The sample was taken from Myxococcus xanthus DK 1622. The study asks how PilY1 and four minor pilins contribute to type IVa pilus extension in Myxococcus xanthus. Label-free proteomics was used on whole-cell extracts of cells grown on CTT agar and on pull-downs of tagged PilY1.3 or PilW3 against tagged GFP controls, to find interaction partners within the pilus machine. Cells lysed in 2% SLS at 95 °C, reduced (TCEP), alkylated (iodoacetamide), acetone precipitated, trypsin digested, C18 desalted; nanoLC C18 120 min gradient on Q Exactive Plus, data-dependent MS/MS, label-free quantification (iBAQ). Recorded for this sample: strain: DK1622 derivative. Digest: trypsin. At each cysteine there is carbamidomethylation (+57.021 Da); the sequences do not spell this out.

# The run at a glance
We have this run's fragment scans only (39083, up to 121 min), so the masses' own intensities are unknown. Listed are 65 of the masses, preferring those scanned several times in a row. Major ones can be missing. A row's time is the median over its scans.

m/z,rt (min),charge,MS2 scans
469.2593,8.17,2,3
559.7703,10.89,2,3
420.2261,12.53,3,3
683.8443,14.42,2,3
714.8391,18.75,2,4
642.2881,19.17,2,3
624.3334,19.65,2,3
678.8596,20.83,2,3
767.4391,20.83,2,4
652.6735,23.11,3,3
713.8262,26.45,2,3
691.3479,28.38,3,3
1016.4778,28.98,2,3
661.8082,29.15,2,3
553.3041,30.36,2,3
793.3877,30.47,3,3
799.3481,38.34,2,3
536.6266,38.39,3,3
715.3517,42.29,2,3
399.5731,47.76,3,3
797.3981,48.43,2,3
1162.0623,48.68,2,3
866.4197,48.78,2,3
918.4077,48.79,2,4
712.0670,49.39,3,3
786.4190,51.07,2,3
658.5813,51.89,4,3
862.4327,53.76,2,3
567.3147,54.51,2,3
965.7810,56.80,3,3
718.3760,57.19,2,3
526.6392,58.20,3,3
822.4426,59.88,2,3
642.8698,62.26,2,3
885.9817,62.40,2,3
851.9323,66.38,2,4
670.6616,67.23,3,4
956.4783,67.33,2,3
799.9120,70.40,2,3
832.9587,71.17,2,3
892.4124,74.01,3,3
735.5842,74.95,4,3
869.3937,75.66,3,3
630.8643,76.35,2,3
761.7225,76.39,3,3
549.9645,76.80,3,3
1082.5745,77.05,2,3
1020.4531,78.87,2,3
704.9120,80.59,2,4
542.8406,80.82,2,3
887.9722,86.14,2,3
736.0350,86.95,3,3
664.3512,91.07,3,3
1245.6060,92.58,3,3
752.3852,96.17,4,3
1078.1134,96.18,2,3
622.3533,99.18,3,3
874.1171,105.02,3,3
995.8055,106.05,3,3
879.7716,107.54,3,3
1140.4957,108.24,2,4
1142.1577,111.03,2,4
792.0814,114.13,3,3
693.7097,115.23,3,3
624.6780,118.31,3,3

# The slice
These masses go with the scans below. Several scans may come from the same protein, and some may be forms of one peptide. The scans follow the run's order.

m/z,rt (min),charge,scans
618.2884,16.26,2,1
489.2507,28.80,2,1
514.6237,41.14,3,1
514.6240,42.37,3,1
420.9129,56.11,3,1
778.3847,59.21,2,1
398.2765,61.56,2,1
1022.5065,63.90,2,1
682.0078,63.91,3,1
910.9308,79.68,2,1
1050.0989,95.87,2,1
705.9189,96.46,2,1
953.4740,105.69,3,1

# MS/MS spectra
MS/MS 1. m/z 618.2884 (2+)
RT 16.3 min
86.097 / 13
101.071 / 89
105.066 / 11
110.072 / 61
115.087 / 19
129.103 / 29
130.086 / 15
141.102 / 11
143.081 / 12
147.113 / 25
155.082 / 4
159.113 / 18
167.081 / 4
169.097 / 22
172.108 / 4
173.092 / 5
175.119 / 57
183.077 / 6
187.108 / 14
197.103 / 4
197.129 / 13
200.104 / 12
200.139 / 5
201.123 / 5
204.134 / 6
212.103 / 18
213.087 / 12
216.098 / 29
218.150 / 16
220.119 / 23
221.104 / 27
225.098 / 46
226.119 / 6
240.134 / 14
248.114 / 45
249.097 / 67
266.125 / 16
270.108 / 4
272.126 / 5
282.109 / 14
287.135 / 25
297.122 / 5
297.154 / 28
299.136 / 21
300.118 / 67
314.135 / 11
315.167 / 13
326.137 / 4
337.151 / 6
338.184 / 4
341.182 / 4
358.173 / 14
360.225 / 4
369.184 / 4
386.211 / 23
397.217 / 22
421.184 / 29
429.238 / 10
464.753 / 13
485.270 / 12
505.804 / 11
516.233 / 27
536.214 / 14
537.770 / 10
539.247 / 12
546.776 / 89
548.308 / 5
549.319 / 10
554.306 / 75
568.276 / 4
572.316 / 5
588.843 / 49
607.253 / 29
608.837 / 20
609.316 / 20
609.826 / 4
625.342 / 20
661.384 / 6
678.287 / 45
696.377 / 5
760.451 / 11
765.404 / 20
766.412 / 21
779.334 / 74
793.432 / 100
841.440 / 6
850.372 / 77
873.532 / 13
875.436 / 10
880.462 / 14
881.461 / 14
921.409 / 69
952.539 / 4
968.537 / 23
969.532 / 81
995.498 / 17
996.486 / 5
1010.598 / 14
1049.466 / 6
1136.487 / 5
Peaks accounted for: 175.119 -> y1 +R | 421.184 -> y3 +MD | 536.214 -> y4 +D | 607.253 -> y5 +A | 678.287 -> y6 +A | 779.334 -> y7 +T | 850.372 -> y8 +A | 921.409 -> y9 +A | 1049.466 -> y10 +Q | 187.108 -> b2 +VS | 315.167 -> b3 +Q | 516.233 -> y10-H2O++ | 169.097 -> b2-H2O | 297.154 -> b3-H2O | 159.113 -> a2 | 287.135 -> int(SQA) | 358.173 -> int(SQAA) | 101.071 -> imm Q
Likeliest peptide: VSQAATAADMDR
Probability: 99%
Runners-up: nothing close
Source protein: Sigma-54 dependent trancsriptional regulator, Fis family (MXAN_4339, Q1D4B1)
Apparently also in the isolation window: HSHLVLTSAAAK, charge 2, m/z 617.85; its peaks: 147.113 -> y1 | 218.150 -> y2 | 225.098 -> b2 | 360.225 -> y4 | 661.384 -> y7 | 760.451 -> y8 | 1010.598 -> y10

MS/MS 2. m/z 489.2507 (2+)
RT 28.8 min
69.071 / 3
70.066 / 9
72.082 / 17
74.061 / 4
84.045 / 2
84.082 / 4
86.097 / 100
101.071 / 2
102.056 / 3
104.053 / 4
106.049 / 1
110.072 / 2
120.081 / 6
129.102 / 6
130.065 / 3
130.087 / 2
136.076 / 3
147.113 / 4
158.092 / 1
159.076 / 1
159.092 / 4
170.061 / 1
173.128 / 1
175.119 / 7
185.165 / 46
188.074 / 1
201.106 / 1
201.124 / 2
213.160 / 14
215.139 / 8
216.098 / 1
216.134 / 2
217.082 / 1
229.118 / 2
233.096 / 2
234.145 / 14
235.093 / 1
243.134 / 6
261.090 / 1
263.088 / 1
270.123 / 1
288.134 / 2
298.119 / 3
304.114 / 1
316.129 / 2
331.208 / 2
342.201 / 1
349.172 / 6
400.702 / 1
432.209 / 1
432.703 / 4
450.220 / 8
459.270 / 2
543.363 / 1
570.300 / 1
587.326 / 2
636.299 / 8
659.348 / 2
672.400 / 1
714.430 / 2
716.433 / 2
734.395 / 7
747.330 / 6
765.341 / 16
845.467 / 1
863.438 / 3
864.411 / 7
Peaks accounted for: 147.113 -> y1 +K | 234.145 -> y2 +S | 349.172 -> y3 +D | 450.220 -> y4 +T | 636.299 -> y5 +W | 765.341 -> y6 +E | 864.411 -> y7 +V | 213.160 -> b2 +IV | 342.201 -> b3 +E | 129.102 -> y1-H2O | 130.087 -> y1-NH3 | 216.134 -> y2-H2O | 432.209 -> y4-H2O | 747.330 -> y6-H2O | 185.165 -> a2 | 201.124 -> int(VE-CO) | 217.082 -> int(TD) | 229.118 -> int(VE) | 270.123 -> int(WT-H2O) | 288.134 -> int(WT) | 298.119 -> int(EW-H2O) | 304.114 -> int(TDS) | 316.129 -> int(EW) | 72.082 -> imm V | 74.061 -> imm T | 84.045 -> imm E-H2O | 84.082 -> imm K-NH3 | 86.097 -> imm L/I | 102.056 -> imm E | 159.092 -> imm W
Likeliest peptide: IVEWTDSK
Probability: 99%
Runners-up: nothing close
Source protein: Vitamin K epoxide reductase family/thioredoxin domain protein (MXAN_6339, Q1CYQ9)

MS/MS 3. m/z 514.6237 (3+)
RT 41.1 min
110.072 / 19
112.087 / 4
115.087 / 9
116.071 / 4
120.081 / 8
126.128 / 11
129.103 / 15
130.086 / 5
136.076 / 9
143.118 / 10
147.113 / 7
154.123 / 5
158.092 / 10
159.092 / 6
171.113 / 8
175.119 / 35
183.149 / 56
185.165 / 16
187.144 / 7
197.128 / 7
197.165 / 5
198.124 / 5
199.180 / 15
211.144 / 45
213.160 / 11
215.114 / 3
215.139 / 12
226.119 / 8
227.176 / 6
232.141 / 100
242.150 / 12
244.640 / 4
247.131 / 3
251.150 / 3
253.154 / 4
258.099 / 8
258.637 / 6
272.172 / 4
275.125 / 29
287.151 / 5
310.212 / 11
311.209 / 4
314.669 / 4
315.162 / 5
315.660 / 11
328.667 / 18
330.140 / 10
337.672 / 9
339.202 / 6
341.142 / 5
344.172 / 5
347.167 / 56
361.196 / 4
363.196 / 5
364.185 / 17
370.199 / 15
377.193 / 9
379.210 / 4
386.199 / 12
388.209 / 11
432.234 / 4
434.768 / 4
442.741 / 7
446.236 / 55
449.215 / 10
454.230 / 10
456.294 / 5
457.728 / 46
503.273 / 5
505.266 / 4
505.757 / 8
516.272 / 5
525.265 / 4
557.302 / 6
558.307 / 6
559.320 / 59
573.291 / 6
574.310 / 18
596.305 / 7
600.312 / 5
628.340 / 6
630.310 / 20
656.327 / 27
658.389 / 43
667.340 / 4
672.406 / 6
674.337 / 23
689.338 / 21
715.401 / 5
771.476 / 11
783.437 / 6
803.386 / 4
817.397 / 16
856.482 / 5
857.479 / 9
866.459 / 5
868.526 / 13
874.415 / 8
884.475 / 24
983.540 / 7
Peaks accounted for: 175.119 -> y1 +R | 232.141 -> y2 +G | 347.167 -> y3 +N[Deamidated] | 446.236 -> y4 +V | 559.320 -> y5 +L | 658.389 -> y6 +V | 771.476 -> y7 +L | 868.526 -> y8 +P | 434.768 -> y8++ | 275.125 -> b2 +HH | 388.209 -> b3 +I | 516.272 -> b4 +Q | 258.637 -> b4++ | 573.291 -> b5 +G | 287.151 -> b5++ | 674.337 -> b6 +T | 337.672 -> b6++ | 386.199 -> b7++ +P | 884.475 -> b8 +L | 442.741 -> b8++ | 983.540 -> b9 +V | 158.092 -> y1-NH3 | 215.114 -> y2-NH3 | 330.140 -> y3-NH3 | 370.199 -> b3-H2O | 656.327 -> b6-H2O | 328.667 -> b6-H2O++ | 377.193 -> b7-H2O++ | 866.459 -> b8-H2O | 247.131 -> a2 | 856.482 -> a8 | 183.149 -> int(PL-CO) | 185.165 -> int(LV-CO) | 211.144 -> int(PL) | 213.160 -> int(LV) | 242.150 -> int(IQ) | 251.150 -> int(HI) | 310.212 -> int(PLV) | 379.210 -> int(HIQ) | 110.072 -> imm H | 112.087 -> imm R-NH3
Likeliest peptide: HHIQGTPLVLVN[Deamidated]GR
Probability: 99%
Runners-up: nothing close
Source protein: Vitamin K epoxide reductase family/thioredoxin domain protein (MXAN_6339, Q1CYQ9)

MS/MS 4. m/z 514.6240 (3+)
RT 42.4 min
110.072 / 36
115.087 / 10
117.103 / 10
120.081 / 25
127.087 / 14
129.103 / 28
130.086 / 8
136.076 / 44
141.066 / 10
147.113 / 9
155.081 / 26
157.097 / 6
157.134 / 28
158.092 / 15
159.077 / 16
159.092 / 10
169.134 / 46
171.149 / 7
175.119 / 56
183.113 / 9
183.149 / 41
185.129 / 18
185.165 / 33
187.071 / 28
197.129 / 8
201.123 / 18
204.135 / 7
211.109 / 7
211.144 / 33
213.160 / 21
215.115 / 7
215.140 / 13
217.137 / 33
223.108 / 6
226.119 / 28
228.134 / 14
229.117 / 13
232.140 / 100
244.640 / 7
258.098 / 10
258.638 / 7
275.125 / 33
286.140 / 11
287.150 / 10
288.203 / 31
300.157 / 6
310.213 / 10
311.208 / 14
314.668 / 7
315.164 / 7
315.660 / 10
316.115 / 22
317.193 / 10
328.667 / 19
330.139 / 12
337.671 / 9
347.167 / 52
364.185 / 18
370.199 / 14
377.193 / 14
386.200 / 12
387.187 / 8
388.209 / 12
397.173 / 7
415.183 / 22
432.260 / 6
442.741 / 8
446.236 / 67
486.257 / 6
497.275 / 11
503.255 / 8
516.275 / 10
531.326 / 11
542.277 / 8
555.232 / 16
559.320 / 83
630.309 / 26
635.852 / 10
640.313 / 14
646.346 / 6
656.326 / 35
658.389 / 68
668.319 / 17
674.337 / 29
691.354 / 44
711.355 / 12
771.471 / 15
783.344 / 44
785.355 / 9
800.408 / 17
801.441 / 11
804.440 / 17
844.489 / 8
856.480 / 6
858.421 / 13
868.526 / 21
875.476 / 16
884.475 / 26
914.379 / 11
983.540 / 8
The same precursor as scan 3. Recurring here: that scan's y1, y2, y3, y4, y5, y6, y7 and y8.
Peaks accounted for: 175.119 -> y1 +R | 232.140 -> y2 +G | 347.167 -> y3 +N[Deamidated] | 446.236 -> y4 +V | 559.320 -> y5 +L | 658.389 -> y6 +V | 771.471 -> y7 +L | 868.526 -> y8 +P | 275.125 -> b2 +HH | 388.209 -> b3 +I | 258.638 -> b4++ +Q | 287.150 -> b5++ +G | 674.337 -> b6 +T | 337.671 -> b6++ | 386.200 -> b7++ +P | 884.475 -> b8 +L | 442.741 -> b8++ | 983.540 -> b9 +V | 158.092 -> y1-NH3 | 215.115 -> y2-NH3 | 330.139 -> y3-NH3 | 370.199 -> b3-H2O | 656.326 -> b6-H2O | 328.667 -> b6-H2O++ | 377.193 -> b7-H2O++ | 646.346 -> a6 | 856.480 -> a8 | 310.213 -> int(PLV) | 110.072 -> imm H
Likeliest peptide: HHIQGTPLVLVN[Deamidated]GR
Probability: 99%
Runners-up: nothing close
Source protein: Vitamin K epoxide reductase family/thioredoxin domain protein (MXAN_6339, Q1CYQ9)

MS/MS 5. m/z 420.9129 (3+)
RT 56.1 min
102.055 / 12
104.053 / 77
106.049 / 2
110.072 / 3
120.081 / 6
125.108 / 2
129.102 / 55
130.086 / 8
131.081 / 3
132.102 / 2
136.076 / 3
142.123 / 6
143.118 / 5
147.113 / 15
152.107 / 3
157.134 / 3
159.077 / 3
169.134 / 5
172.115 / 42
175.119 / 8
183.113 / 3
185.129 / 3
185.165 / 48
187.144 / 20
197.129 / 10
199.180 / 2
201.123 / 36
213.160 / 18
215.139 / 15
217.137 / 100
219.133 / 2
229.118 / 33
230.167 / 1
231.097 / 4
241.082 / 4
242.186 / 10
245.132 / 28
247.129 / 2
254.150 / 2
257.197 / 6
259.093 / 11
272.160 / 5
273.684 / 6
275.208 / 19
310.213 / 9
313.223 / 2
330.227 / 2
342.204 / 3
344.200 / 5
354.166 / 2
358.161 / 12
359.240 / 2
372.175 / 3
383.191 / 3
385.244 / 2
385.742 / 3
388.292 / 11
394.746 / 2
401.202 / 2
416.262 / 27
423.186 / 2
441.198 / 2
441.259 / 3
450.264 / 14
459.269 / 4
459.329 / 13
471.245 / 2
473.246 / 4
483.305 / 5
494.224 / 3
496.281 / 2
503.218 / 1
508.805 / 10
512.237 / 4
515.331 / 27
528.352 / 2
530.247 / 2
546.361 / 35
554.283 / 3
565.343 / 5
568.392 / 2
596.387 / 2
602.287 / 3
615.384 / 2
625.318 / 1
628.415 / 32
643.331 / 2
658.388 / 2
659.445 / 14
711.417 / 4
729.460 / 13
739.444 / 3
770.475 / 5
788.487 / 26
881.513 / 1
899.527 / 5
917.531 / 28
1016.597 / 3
Peaks accounted for: 147.113 -> y1 +K | 275.208 -> y2 +K | 388.292 -> y3 +L | 459.329 -> y4 +A | 230.167 -> y4++ | 546.361 -> y5 +S | 273.684 -> y5++ | 659.445 -> y6 +L | 330.227 -> y6++ | 788.487 -> y7 +E | 394.746 -> y7++ | 917.531 -> y8 +E | 459.269 -> y8++ | 1016.597 -> y9 +V | 508.805 -> y9++ | 565.343 -> y10++ +L | 245.132 -> b2 +ML | 344.200 -> b3 +V | 473.246 -> b4 +E | 602.287 -> b5 +E | 129.102 -> y1-H2O | 130.086 -> y1-NH3 | 257.197 -> y2-H2O | 528.352 -> y5-H2O | 770.475 -> y7-H2O | 385.742 -> y7-H2O++ | 899.527 -> y8-H2O | 450.264 -> y8-H2O++ | 217.137 -> a2 | 131.081 -> int(SA-CO) | 157.134 -> int(AL-CO) | 159.077 -> int(SA) | 183.113 -> int(LS-H2O) | 185.129 -> int(AL) | 185.165 -> int(LV-CO) | 201.123 -> int(LS) | 213.160 -> int(LV) | 229.118 -> int(VE) | 231.097 -> int(EE-CO) | 241.082 -> int(EE-H2O) | 242.186 -> int(LK) | 254.150 -> int(LSA-H2O) | 259.093 -> int(EE) | 272.160 -> int(LSA) | 313.223 -> int(ALK) | 342.204 -> int(LVE) | 354.166 -> int(EEL-H2O) | 358.161 -> int(VEE) | 372.175 -> int(EEL) | 385.244 -> int(LSAL) | 401.202 -> int(ELSA) | 471.245 -> int(LVEE) | 102.055 -> imm E | 104.053 -> imm M
Likeliest peptide: MLVEELSALKK
Probability: 99%
Runners-up: nothing close
Source protein: Vitamin K epoxide reductase family/thioredoxin domain protein (MXAN_6339, Q1CYQ9)
Apparently also in the isolation window: LTLVGALR, charge 2, m/z 421.78; its peaks: 175.119 -> y1 | 215.139 -> b2 | 359.240 -> y3 | 416.262 -> y4 | 515.331 -> y5 | 628.415 -> y6 | 729.460 -> y7

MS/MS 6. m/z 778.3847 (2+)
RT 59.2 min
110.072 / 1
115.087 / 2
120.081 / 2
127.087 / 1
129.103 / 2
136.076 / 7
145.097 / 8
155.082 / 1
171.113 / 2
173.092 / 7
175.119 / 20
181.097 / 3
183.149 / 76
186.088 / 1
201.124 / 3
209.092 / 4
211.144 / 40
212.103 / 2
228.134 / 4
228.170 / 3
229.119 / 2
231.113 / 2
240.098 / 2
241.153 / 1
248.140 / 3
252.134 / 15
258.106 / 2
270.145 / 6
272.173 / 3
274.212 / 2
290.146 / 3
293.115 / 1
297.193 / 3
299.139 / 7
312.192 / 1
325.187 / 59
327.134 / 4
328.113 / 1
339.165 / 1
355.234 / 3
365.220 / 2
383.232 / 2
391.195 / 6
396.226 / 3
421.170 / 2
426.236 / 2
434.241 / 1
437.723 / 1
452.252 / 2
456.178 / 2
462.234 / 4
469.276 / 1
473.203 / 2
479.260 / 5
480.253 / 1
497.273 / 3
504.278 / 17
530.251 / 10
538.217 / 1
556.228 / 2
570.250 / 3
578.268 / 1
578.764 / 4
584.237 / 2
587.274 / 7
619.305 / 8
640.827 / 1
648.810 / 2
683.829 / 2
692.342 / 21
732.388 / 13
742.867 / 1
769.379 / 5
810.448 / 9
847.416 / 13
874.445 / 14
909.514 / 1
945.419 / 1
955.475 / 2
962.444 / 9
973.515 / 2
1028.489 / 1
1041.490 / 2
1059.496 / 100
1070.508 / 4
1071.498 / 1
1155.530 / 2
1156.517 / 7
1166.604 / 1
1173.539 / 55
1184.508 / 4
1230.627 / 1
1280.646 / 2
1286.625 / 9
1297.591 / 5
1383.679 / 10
Peaks accounted for: no ion series assigned
Likeliest peptide: no peptide assigned

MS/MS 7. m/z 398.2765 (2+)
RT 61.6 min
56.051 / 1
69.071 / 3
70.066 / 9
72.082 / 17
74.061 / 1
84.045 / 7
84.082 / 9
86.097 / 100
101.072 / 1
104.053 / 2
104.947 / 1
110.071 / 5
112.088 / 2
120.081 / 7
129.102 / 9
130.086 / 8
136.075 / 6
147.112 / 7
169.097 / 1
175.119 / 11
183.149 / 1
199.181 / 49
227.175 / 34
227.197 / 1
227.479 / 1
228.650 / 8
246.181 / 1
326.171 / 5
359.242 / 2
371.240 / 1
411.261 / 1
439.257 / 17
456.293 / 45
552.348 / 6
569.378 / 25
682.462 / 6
Peaks accounted for: 175.119 -> y1 +R | 359.242 -> y3 +AL | 456.293 -> y4 +P | 228.650 -> y4++ | 569.378 -> y5 +I | 682.462 -> y6 +I | 227.175 -> b2 +II | 552.348 -> y5-NH3 | 199.181 -> a2 | 169.097 -> int(PA) | 70.066 -> imm P | 86.097 -> imm L/I | 112.088 -> imm R-NH3
Likeliest peptide: IIIPALR
Probability: 90%
Runners-up: LLLPALR - 10%
Source protein: Sigma-54 dependent trancsriptional regulator, Fis family (MXAN_4339, Q1D4B1)

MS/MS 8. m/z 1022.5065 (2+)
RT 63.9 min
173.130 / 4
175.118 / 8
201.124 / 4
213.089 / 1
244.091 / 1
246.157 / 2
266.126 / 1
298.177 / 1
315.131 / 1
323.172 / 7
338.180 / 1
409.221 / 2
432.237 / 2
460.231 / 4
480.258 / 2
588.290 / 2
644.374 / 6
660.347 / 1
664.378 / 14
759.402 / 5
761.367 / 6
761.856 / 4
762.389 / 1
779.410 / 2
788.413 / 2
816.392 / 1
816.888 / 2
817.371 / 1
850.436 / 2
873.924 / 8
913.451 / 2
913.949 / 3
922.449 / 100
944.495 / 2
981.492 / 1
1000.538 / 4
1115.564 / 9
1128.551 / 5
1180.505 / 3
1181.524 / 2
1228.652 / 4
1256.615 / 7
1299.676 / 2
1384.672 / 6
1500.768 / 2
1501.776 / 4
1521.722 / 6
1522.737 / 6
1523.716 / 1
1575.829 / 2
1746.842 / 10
Peaks accounted for: 175.118 -> y1 +R | 338.180 -> y2 +Y | 409.221 -> y3 +A | 480.258 -> y4 +A | 664.378 -> y6 +AL | 779.410 -> y7 +D | 850.436 -> y8 +A | 981.492 -> y9 +M | 1128.551 -> y10 +F | 1256.615 -> y11 +Q | 1384.672 -> y12 +Q | 1521.722 -> y13 +H | 761.367 -> y13++ | 1746.842 -> y15 +PQ | 873.924 -> y15++ | 922.449 -> y16++ +P | 201.124 -> b2 +SL | 298.177 -> b3 +P | 660.347 -> b6 +PQH | 788.413 -> b7 +Q | 762.389 -> y7-NH3 | 816.392 -> y14-H2O++ | 816.888 -> y14-NH3++ | 913.451 -> y16-H2O++ | 173.130 -> a2 | 266.126 -> int(QH) | 323.172 -> int(PPQ) | 460.231 -> int(PPQH) | 588.290 -> int(PPQHQ) | 913.949 -> y16-H2O++ 13C | 1522.737 -> y13 13C
Likeliest peptide: SLPPQHQQFMADALAAYR
Probability: 99%
Runners-up: nothing close
Source protein: Vitamin K epoxide reductase family/thioredoxin domain protein (MXAN_6339, Q1CYQ9)

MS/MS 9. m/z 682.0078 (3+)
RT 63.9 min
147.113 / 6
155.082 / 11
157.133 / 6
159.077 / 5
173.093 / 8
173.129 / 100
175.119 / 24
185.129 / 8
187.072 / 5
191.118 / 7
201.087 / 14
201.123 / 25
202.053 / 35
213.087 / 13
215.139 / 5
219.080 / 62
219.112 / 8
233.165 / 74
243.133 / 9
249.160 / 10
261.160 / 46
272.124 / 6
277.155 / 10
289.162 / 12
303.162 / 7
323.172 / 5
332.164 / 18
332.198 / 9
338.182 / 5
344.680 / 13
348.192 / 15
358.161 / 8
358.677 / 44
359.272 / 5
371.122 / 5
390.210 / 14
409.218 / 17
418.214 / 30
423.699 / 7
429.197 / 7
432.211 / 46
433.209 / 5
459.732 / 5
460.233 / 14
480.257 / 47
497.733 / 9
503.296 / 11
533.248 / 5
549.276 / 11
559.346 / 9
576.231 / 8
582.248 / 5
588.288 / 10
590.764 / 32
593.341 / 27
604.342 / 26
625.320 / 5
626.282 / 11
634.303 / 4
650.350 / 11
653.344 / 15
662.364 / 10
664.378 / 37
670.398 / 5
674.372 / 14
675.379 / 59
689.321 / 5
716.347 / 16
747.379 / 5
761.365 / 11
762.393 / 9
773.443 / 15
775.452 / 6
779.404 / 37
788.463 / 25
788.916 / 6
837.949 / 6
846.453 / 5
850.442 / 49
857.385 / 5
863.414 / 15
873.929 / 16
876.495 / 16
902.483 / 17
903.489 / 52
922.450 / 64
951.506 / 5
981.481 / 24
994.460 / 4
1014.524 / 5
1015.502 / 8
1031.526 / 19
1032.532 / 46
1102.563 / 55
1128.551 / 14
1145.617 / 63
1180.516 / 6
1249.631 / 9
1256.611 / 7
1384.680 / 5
Same neutral mass as scan 8, at another charge and at about the same time. Recurring here: scan 8's y8, y9, y10, y11, y12, y13++, y15++ and y16++.
Peaks accounted for: 175.119 -> y1 +R | 338.182 -> y2 +Y | 409.218 -> y3 +A | 480.257 -> y4 +A | 593.341 -> y5 +L | 664.378 -> y6 +A | 779.404 -> y7 +D | 390.210 -> y7++ | 850.442 -> y8 +A | 981.481 -> y9 +M | 1128.551 -> y10 +F | 1256.611 -> y11 +Q | 1384.680 -> y12 +Q | 761.365 -> y13++ +H | 873.929 -> y15++ +PQ | 922.450 -> y16++ +P | 201.123 -> b2 +SL | 173.129 -> a2 | 323.172 -> int(PPQ) | 460.233 -> int(PPQH) | 588.288 -> int(PPQHQ) | 716.347 -> int(PPQHQQ)
Likeliest peptide: SLPPQHQQFMADALAAYR
Probability: 99%
Runners-up: nothing close
Source protein: Vitamin K epoxide reductase family/thioredoxin domain protein (MXAN_6339, Q1CYQ9)
Apparently also in the isolation window: AM[Oxidation]LEDIATLTGGR, charge 2, m/z 682.35; its peaks: 219.080 -> b2 | 289.162 -> y3 | 332.164 -> b3 | 503.296 -> y5 | 576.231 -> b5 | 604.342 -> y6 | 675.379 -> y7 | 689.321 -> b6 | 788.463 -> y8 | 903.489 -> y9 | 1032.532 -> y10 | 1145.617 -> y11

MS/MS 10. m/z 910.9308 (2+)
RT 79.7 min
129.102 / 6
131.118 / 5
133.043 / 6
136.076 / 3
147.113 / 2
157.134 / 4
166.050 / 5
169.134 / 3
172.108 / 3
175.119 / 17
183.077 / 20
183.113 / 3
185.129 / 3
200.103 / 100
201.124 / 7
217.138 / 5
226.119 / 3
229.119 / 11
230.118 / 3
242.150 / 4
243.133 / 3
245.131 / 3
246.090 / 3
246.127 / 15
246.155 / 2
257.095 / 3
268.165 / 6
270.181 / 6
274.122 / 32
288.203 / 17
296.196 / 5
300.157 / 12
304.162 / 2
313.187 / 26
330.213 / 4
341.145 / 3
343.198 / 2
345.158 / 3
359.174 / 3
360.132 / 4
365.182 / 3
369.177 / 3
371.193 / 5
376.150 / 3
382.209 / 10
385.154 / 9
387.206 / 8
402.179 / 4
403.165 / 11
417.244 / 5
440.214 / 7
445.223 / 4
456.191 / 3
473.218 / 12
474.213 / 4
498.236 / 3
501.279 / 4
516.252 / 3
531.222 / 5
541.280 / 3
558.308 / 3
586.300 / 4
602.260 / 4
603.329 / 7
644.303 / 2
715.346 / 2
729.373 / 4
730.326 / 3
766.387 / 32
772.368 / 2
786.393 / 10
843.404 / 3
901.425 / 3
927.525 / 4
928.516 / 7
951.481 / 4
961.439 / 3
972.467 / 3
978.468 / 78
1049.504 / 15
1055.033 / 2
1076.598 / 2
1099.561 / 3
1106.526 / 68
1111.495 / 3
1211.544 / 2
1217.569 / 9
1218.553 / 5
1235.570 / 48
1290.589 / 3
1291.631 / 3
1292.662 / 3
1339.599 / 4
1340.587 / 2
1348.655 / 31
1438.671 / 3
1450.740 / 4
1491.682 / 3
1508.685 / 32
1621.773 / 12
Peaks accounted for: 175.119 -> y1 +R | 288.203 -> y2 +L | 417.244 -> y3 +E | 603.329 -> y4 +W | 766.387 -> y5 +Y | 978.468 -> y7 +PD | 1049.504 -> y8 +A | 1106.526 -> y9 +G | 1235.570 -> y10 +E | 1348.655 -> y11 +L | 1508.685 -> y12 +C | 1621.773 -> y13 +I | 200.103 -> b2 +AQ | 313.187 -> b3 +I | 473.218 -> b4 +C | 586.300 -> b5 +L | 715.346 -> b6 +E | 772.368 -> b7 +G | 843.404 -> b8 +A | 1218.553 -> b11 +PDY | 961.439 -> y7-NH3 | 516.252 -> y8-H2O++ | 1217.569 -> y10-H2O | 183.077 -> b2-NH3 | 456.191 -> b4-NH3 | 172.108 -> a2 | 445.223 -> a4 | 558.308 -> a5 | 226.119 -> int(GAP) | 242.150 -> int(QI) | 243.133 -> int(LE) | 246.127 -> int(IC-CO) | 274.122 -> int(IC) | 300.157 -> int(LEG) | 341.145 -> int(GAPD) | 371.193 -> int(LEGA) | 376.150 -> int(PDY) | 385.154 -> int(CLE-H2O) | 387.206 -> int(ICL) | 402.179 -> int(QIC) | 403.165 -> int(CLE) | 133.043 -> imm C(cam) | 136.076 -> imm Y
Likeliest peptide: AQICLEGAPDYWELR
Probability: 90%
Runners-up: nothing close
Source protein: Vitamin K epoxide reductase family/thioredoxin domain protein (MXAN_6339, Q1CYQ9)

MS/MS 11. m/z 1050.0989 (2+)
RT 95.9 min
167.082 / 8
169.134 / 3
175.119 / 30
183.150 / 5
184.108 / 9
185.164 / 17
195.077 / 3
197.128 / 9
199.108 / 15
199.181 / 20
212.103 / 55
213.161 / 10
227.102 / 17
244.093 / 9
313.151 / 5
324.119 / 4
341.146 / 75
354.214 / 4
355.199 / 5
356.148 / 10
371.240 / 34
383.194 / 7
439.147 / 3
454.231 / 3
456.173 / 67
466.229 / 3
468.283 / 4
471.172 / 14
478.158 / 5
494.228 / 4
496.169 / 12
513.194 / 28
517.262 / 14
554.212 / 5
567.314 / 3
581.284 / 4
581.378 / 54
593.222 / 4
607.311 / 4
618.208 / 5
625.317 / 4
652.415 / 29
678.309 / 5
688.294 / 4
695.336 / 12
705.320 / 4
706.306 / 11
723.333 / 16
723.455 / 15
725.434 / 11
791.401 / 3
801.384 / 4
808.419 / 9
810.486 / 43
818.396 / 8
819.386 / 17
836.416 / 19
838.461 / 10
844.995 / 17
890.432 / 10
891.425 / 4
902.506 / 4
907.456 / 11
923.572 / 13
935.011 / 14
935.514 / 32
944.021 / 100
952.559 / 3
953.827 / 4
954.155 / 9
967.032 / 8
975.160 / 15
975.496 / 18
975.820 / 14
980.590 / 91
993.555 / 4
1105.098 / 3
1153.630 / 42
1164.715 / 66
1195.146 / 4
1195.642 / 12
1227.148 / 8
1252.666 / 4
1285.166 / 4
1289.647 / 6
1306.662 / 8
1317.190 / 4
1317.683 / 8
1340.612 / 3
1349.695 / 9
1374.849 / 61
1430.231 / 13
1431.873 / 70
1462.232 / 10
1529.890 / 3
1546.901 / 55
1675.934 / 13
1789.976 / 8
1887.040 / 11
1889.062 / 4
Peaks accounted for: no ion series assigned
Likeliest peptide: none found

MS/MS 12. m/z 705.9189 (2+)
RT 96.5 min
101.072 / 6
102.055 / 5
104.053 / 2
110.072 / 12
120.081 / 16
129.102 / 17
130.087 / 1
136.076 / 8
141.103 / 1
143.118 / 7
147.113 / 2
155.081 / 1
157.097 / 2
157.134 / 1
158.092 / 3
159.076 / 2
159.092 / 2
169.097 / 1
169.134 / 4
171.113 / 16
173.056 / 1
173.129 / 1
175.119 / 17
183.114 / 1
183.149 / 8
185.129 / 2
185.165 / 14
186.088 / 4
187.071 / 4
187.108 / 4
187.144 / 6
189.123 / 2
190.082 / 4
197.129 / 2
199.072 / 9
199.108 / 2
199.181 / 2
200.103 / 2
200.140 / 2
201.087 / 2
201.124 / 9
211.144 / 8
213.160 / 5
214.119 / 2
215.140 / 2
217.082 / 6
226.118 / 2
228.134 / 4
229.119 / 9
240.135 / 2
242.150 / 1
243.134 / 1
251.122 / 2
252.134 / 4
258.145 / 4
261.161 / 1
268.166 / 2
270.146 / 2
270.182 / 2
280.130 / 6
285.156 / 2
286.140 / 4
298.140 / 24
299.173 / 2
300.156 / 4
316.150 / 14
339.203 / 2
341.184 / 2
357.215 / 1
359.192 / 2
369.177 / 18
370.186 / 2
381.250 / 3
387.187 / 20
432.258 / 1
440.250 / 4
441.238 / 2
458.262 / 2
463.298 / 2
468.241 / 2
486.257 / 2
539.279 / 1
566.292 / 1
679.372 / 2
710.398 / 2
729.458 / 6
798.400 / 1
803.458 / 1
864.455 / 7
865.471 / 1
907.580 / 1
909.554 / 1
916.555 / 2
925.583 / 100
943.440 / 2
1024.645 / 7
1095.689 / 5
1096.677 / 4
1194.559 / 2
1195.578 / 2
Peaks accounted for: 175.119 -> y1 +R | 432.258 -> y4 +SGL | 729.458 -> y7 +ALL | 925.583 -> y9 +PV | 463.298 -> y9++ | 1024.645 -> y10 +V | 1095.689 -> y11 +A | 217.082 -> b2 +ES | 316.150 -> b3 +V | 387.187 -> b4 +A | 486.257 -> b5 +V | 158.092 -> y1-NH3 | 907.580 -> y9-H2O | 199.072 -> b2-H2O | 298.140 -> b3-H2O | 369.177 -> b4-H2O | 468.241 -> b5-H2O | 102.055 -> a1 | 359.192 -> a4 | 458.262 -> a5 | 143.118 -> int(VA-CO) | 157.134 -> int(AL-CO) | 169.097 -> int(SV-H2O) | 169.134 -> int(VP-CO) | 171.113 -> int(VA) | 173.129 -> int(LS-CO) | 183.114 -> int(LS-H2O) | 185.129 -> int(AL) | 187.108 -> int(SV) | 197.129 -> int(VP) | 201.124 -> int(LS) | 240.135 -> int(SVA-H2O) | 258.145 -> int(SVA) | 268.166 -> int(AVP) | 270.182 -> int(VAV) | 357.215 -> int(SVAV) | 381.250 -> int(PVAL)
Likeliest peptide: ESVAVPVALLSGLR
Probability: 99%
Runners-up: nothing close
Source protein: DNA repair protein RecO (recO, Q1D7T4)

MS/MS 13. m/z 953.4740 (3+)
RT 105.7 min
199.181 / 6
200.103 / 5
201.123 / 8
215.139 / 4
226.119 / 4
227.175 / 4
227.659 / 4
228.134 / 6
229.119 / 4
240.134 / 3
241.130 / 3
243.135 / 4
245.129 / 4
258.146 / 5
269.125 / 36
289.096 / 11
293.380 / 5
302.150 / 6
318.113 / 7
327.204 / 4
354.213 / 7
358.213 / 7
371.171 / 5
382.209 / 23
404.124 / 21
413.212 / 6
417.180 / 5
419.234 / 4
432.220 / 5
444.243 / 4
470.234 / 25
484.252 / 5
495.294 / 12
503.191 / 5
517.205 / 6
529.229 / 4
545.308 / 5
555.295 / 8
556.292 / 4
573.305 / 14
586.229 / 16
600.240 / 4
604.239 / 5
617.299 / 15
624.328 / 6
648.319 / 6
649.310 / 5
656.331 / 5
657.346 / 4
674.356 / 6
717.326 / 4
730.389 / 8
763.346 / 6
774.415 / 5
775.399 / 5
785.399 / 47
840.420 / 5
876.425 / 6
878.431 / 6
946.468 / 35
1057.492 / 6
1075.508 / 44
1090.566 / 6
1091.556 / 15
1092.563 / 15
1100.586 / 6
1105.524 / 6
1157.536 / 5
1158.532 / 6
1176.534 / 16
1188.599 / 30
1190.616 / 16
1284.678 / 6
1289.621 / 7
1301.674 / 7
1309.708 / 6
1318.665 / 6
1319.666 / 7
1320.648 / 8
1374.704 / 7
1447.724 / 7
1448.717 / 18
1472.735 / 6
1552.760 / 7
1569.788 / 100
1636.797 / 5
Peaks accounted for: 413.212 -> y3 +HEK | 470.234 -> y4 +G | 617.299 -> y5 +F | 730.389 -> y6 +L | 946.468 -> y8 +SE | 1075.508 -> y9 +E | 1188.599 -> y10 +L | 1301.674 -> y11 +L | 1472.735 -> y13 +GN | 1569.788 -> y14 +P | 785.399 -> y14++ | 573.305 -> b6 | 674.356 -> b7 +T | 1176.534 -> b12 | 1289.621 -> b13 +I | 258.146 -> y2-H2O | 1057.492 -> y9-H2O | 1552.760 -> y14-NH3 | 555.295 -> b6-H2O | 656.331 -> b7-H2O | 1158.532 -> b12-H2O | 545.308 -> a6 | 199.181 -> int(LL-CO) | 201.123 -> int(TV) | 215.139 -> int(LT) | 227.175 -> int(LL) | 228.134 -> int(NL) | 243.135 -> int(LE) | 245.129 -> int(PF) | 269.125 -> int(PGN) | 289.096 -> int(CGA) | 302.150 -> int(GPF) | 358.213 -> int(PFL) | 382.209 -> int(IPGN) | 404.124 -> int(DCGA) | 495.294 -> int(PGNLL)
Likeliest peptide: ASGPFLTVDCGAIPGNLLESELFGHEK
Probability: 99%
Runners-up: nothing close
Source protein: Sigma-54 dependent trancsriptional regulator, Fis family (MXAN_4339, Q1D4B1)
Apparently also in the isolation window: VAVGMGAEVTIIDVNMER, charge 2, m/z 952.49; its peaks: 327.204 -> b4 | 763.346 -> y6 | 876.425 -> y7 | 1318.665 -> y11

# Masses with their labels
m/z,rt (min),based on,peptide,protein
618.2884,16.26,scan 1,VSQAATAADMDR,"Sigma-54 dependent trancsriptional regulator, Fis family (Q1D4B1)"
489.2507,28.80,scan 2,IVEWTDSK,Vitamin K epoxide reductase family/thioredoxin domain protein (Q1CYQ9)
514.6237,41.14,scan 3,HHIQGTPLVLVN[Deamidated]GR,Vitamin K epoxide reductase family/thioredoxin domain protein (Q1CYQ9)
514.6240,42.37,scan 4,HHIQGTPLVLVN[Deamidated]GR,Vitamin K epoxide reductase family/thioredoxin domain protein (Q1CYQ9)
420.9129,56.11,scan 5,MLVEELSALKK,Vitamin K epoxide reductase family/thioredoxin domain protein (Q1CYQ9)
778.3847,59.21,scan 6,unknown,-
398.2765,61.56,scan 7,IIIPALR,"Sigma-54 dependent trancsriptional regulator, Fis family (Q1D4B1)"
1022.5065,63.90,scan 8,SLPPQHQQFMADALAAYR,Vitamin K epoxide reductase family/thioredoxin domain protein (Q1CYQ9)
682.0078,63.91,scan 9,SLPPQHQQFMADALAAYR,Vitamin K epoxide reductase family/thioredoxin domain protein (Q1CYQ9)
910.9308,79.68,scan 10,AQICLEGAPDYWELR,Vitamin K epoxide reductase family/thioredoxin domain protein (Q1CYQ9)
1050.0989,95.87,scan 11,unknown,-
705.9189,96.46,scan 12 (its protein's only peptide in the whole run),ESVAVPVALLSGLR,recO (rests on one peptide)
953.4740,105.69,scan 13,ASGPFLTVDCGAIPGNLLESELFGHEK,"Sigma-54 dependent trancsriptional regulator, Fis family (Q1D4B1)"

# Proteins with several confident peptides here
- Scans 1, 7 and 13: 3 peptides of Sigma-54 dependent trancsriptional regulator, Fis family (MXAN_4339, Q1D4B1). These scans cover residues 198-224, 316-322 and 434-445 of its 459 residues.
- Scans 2, 3, 4, 5, 8, 9 and 10: 5 peptides of Vitamin K epoxide reductase family/thioredoxin domain protein (MXAN_6339, Q1CYQ9). These scans cover residues 227-244, 268-275, 281-291, 332-346 and 398-411 of its 461 residues.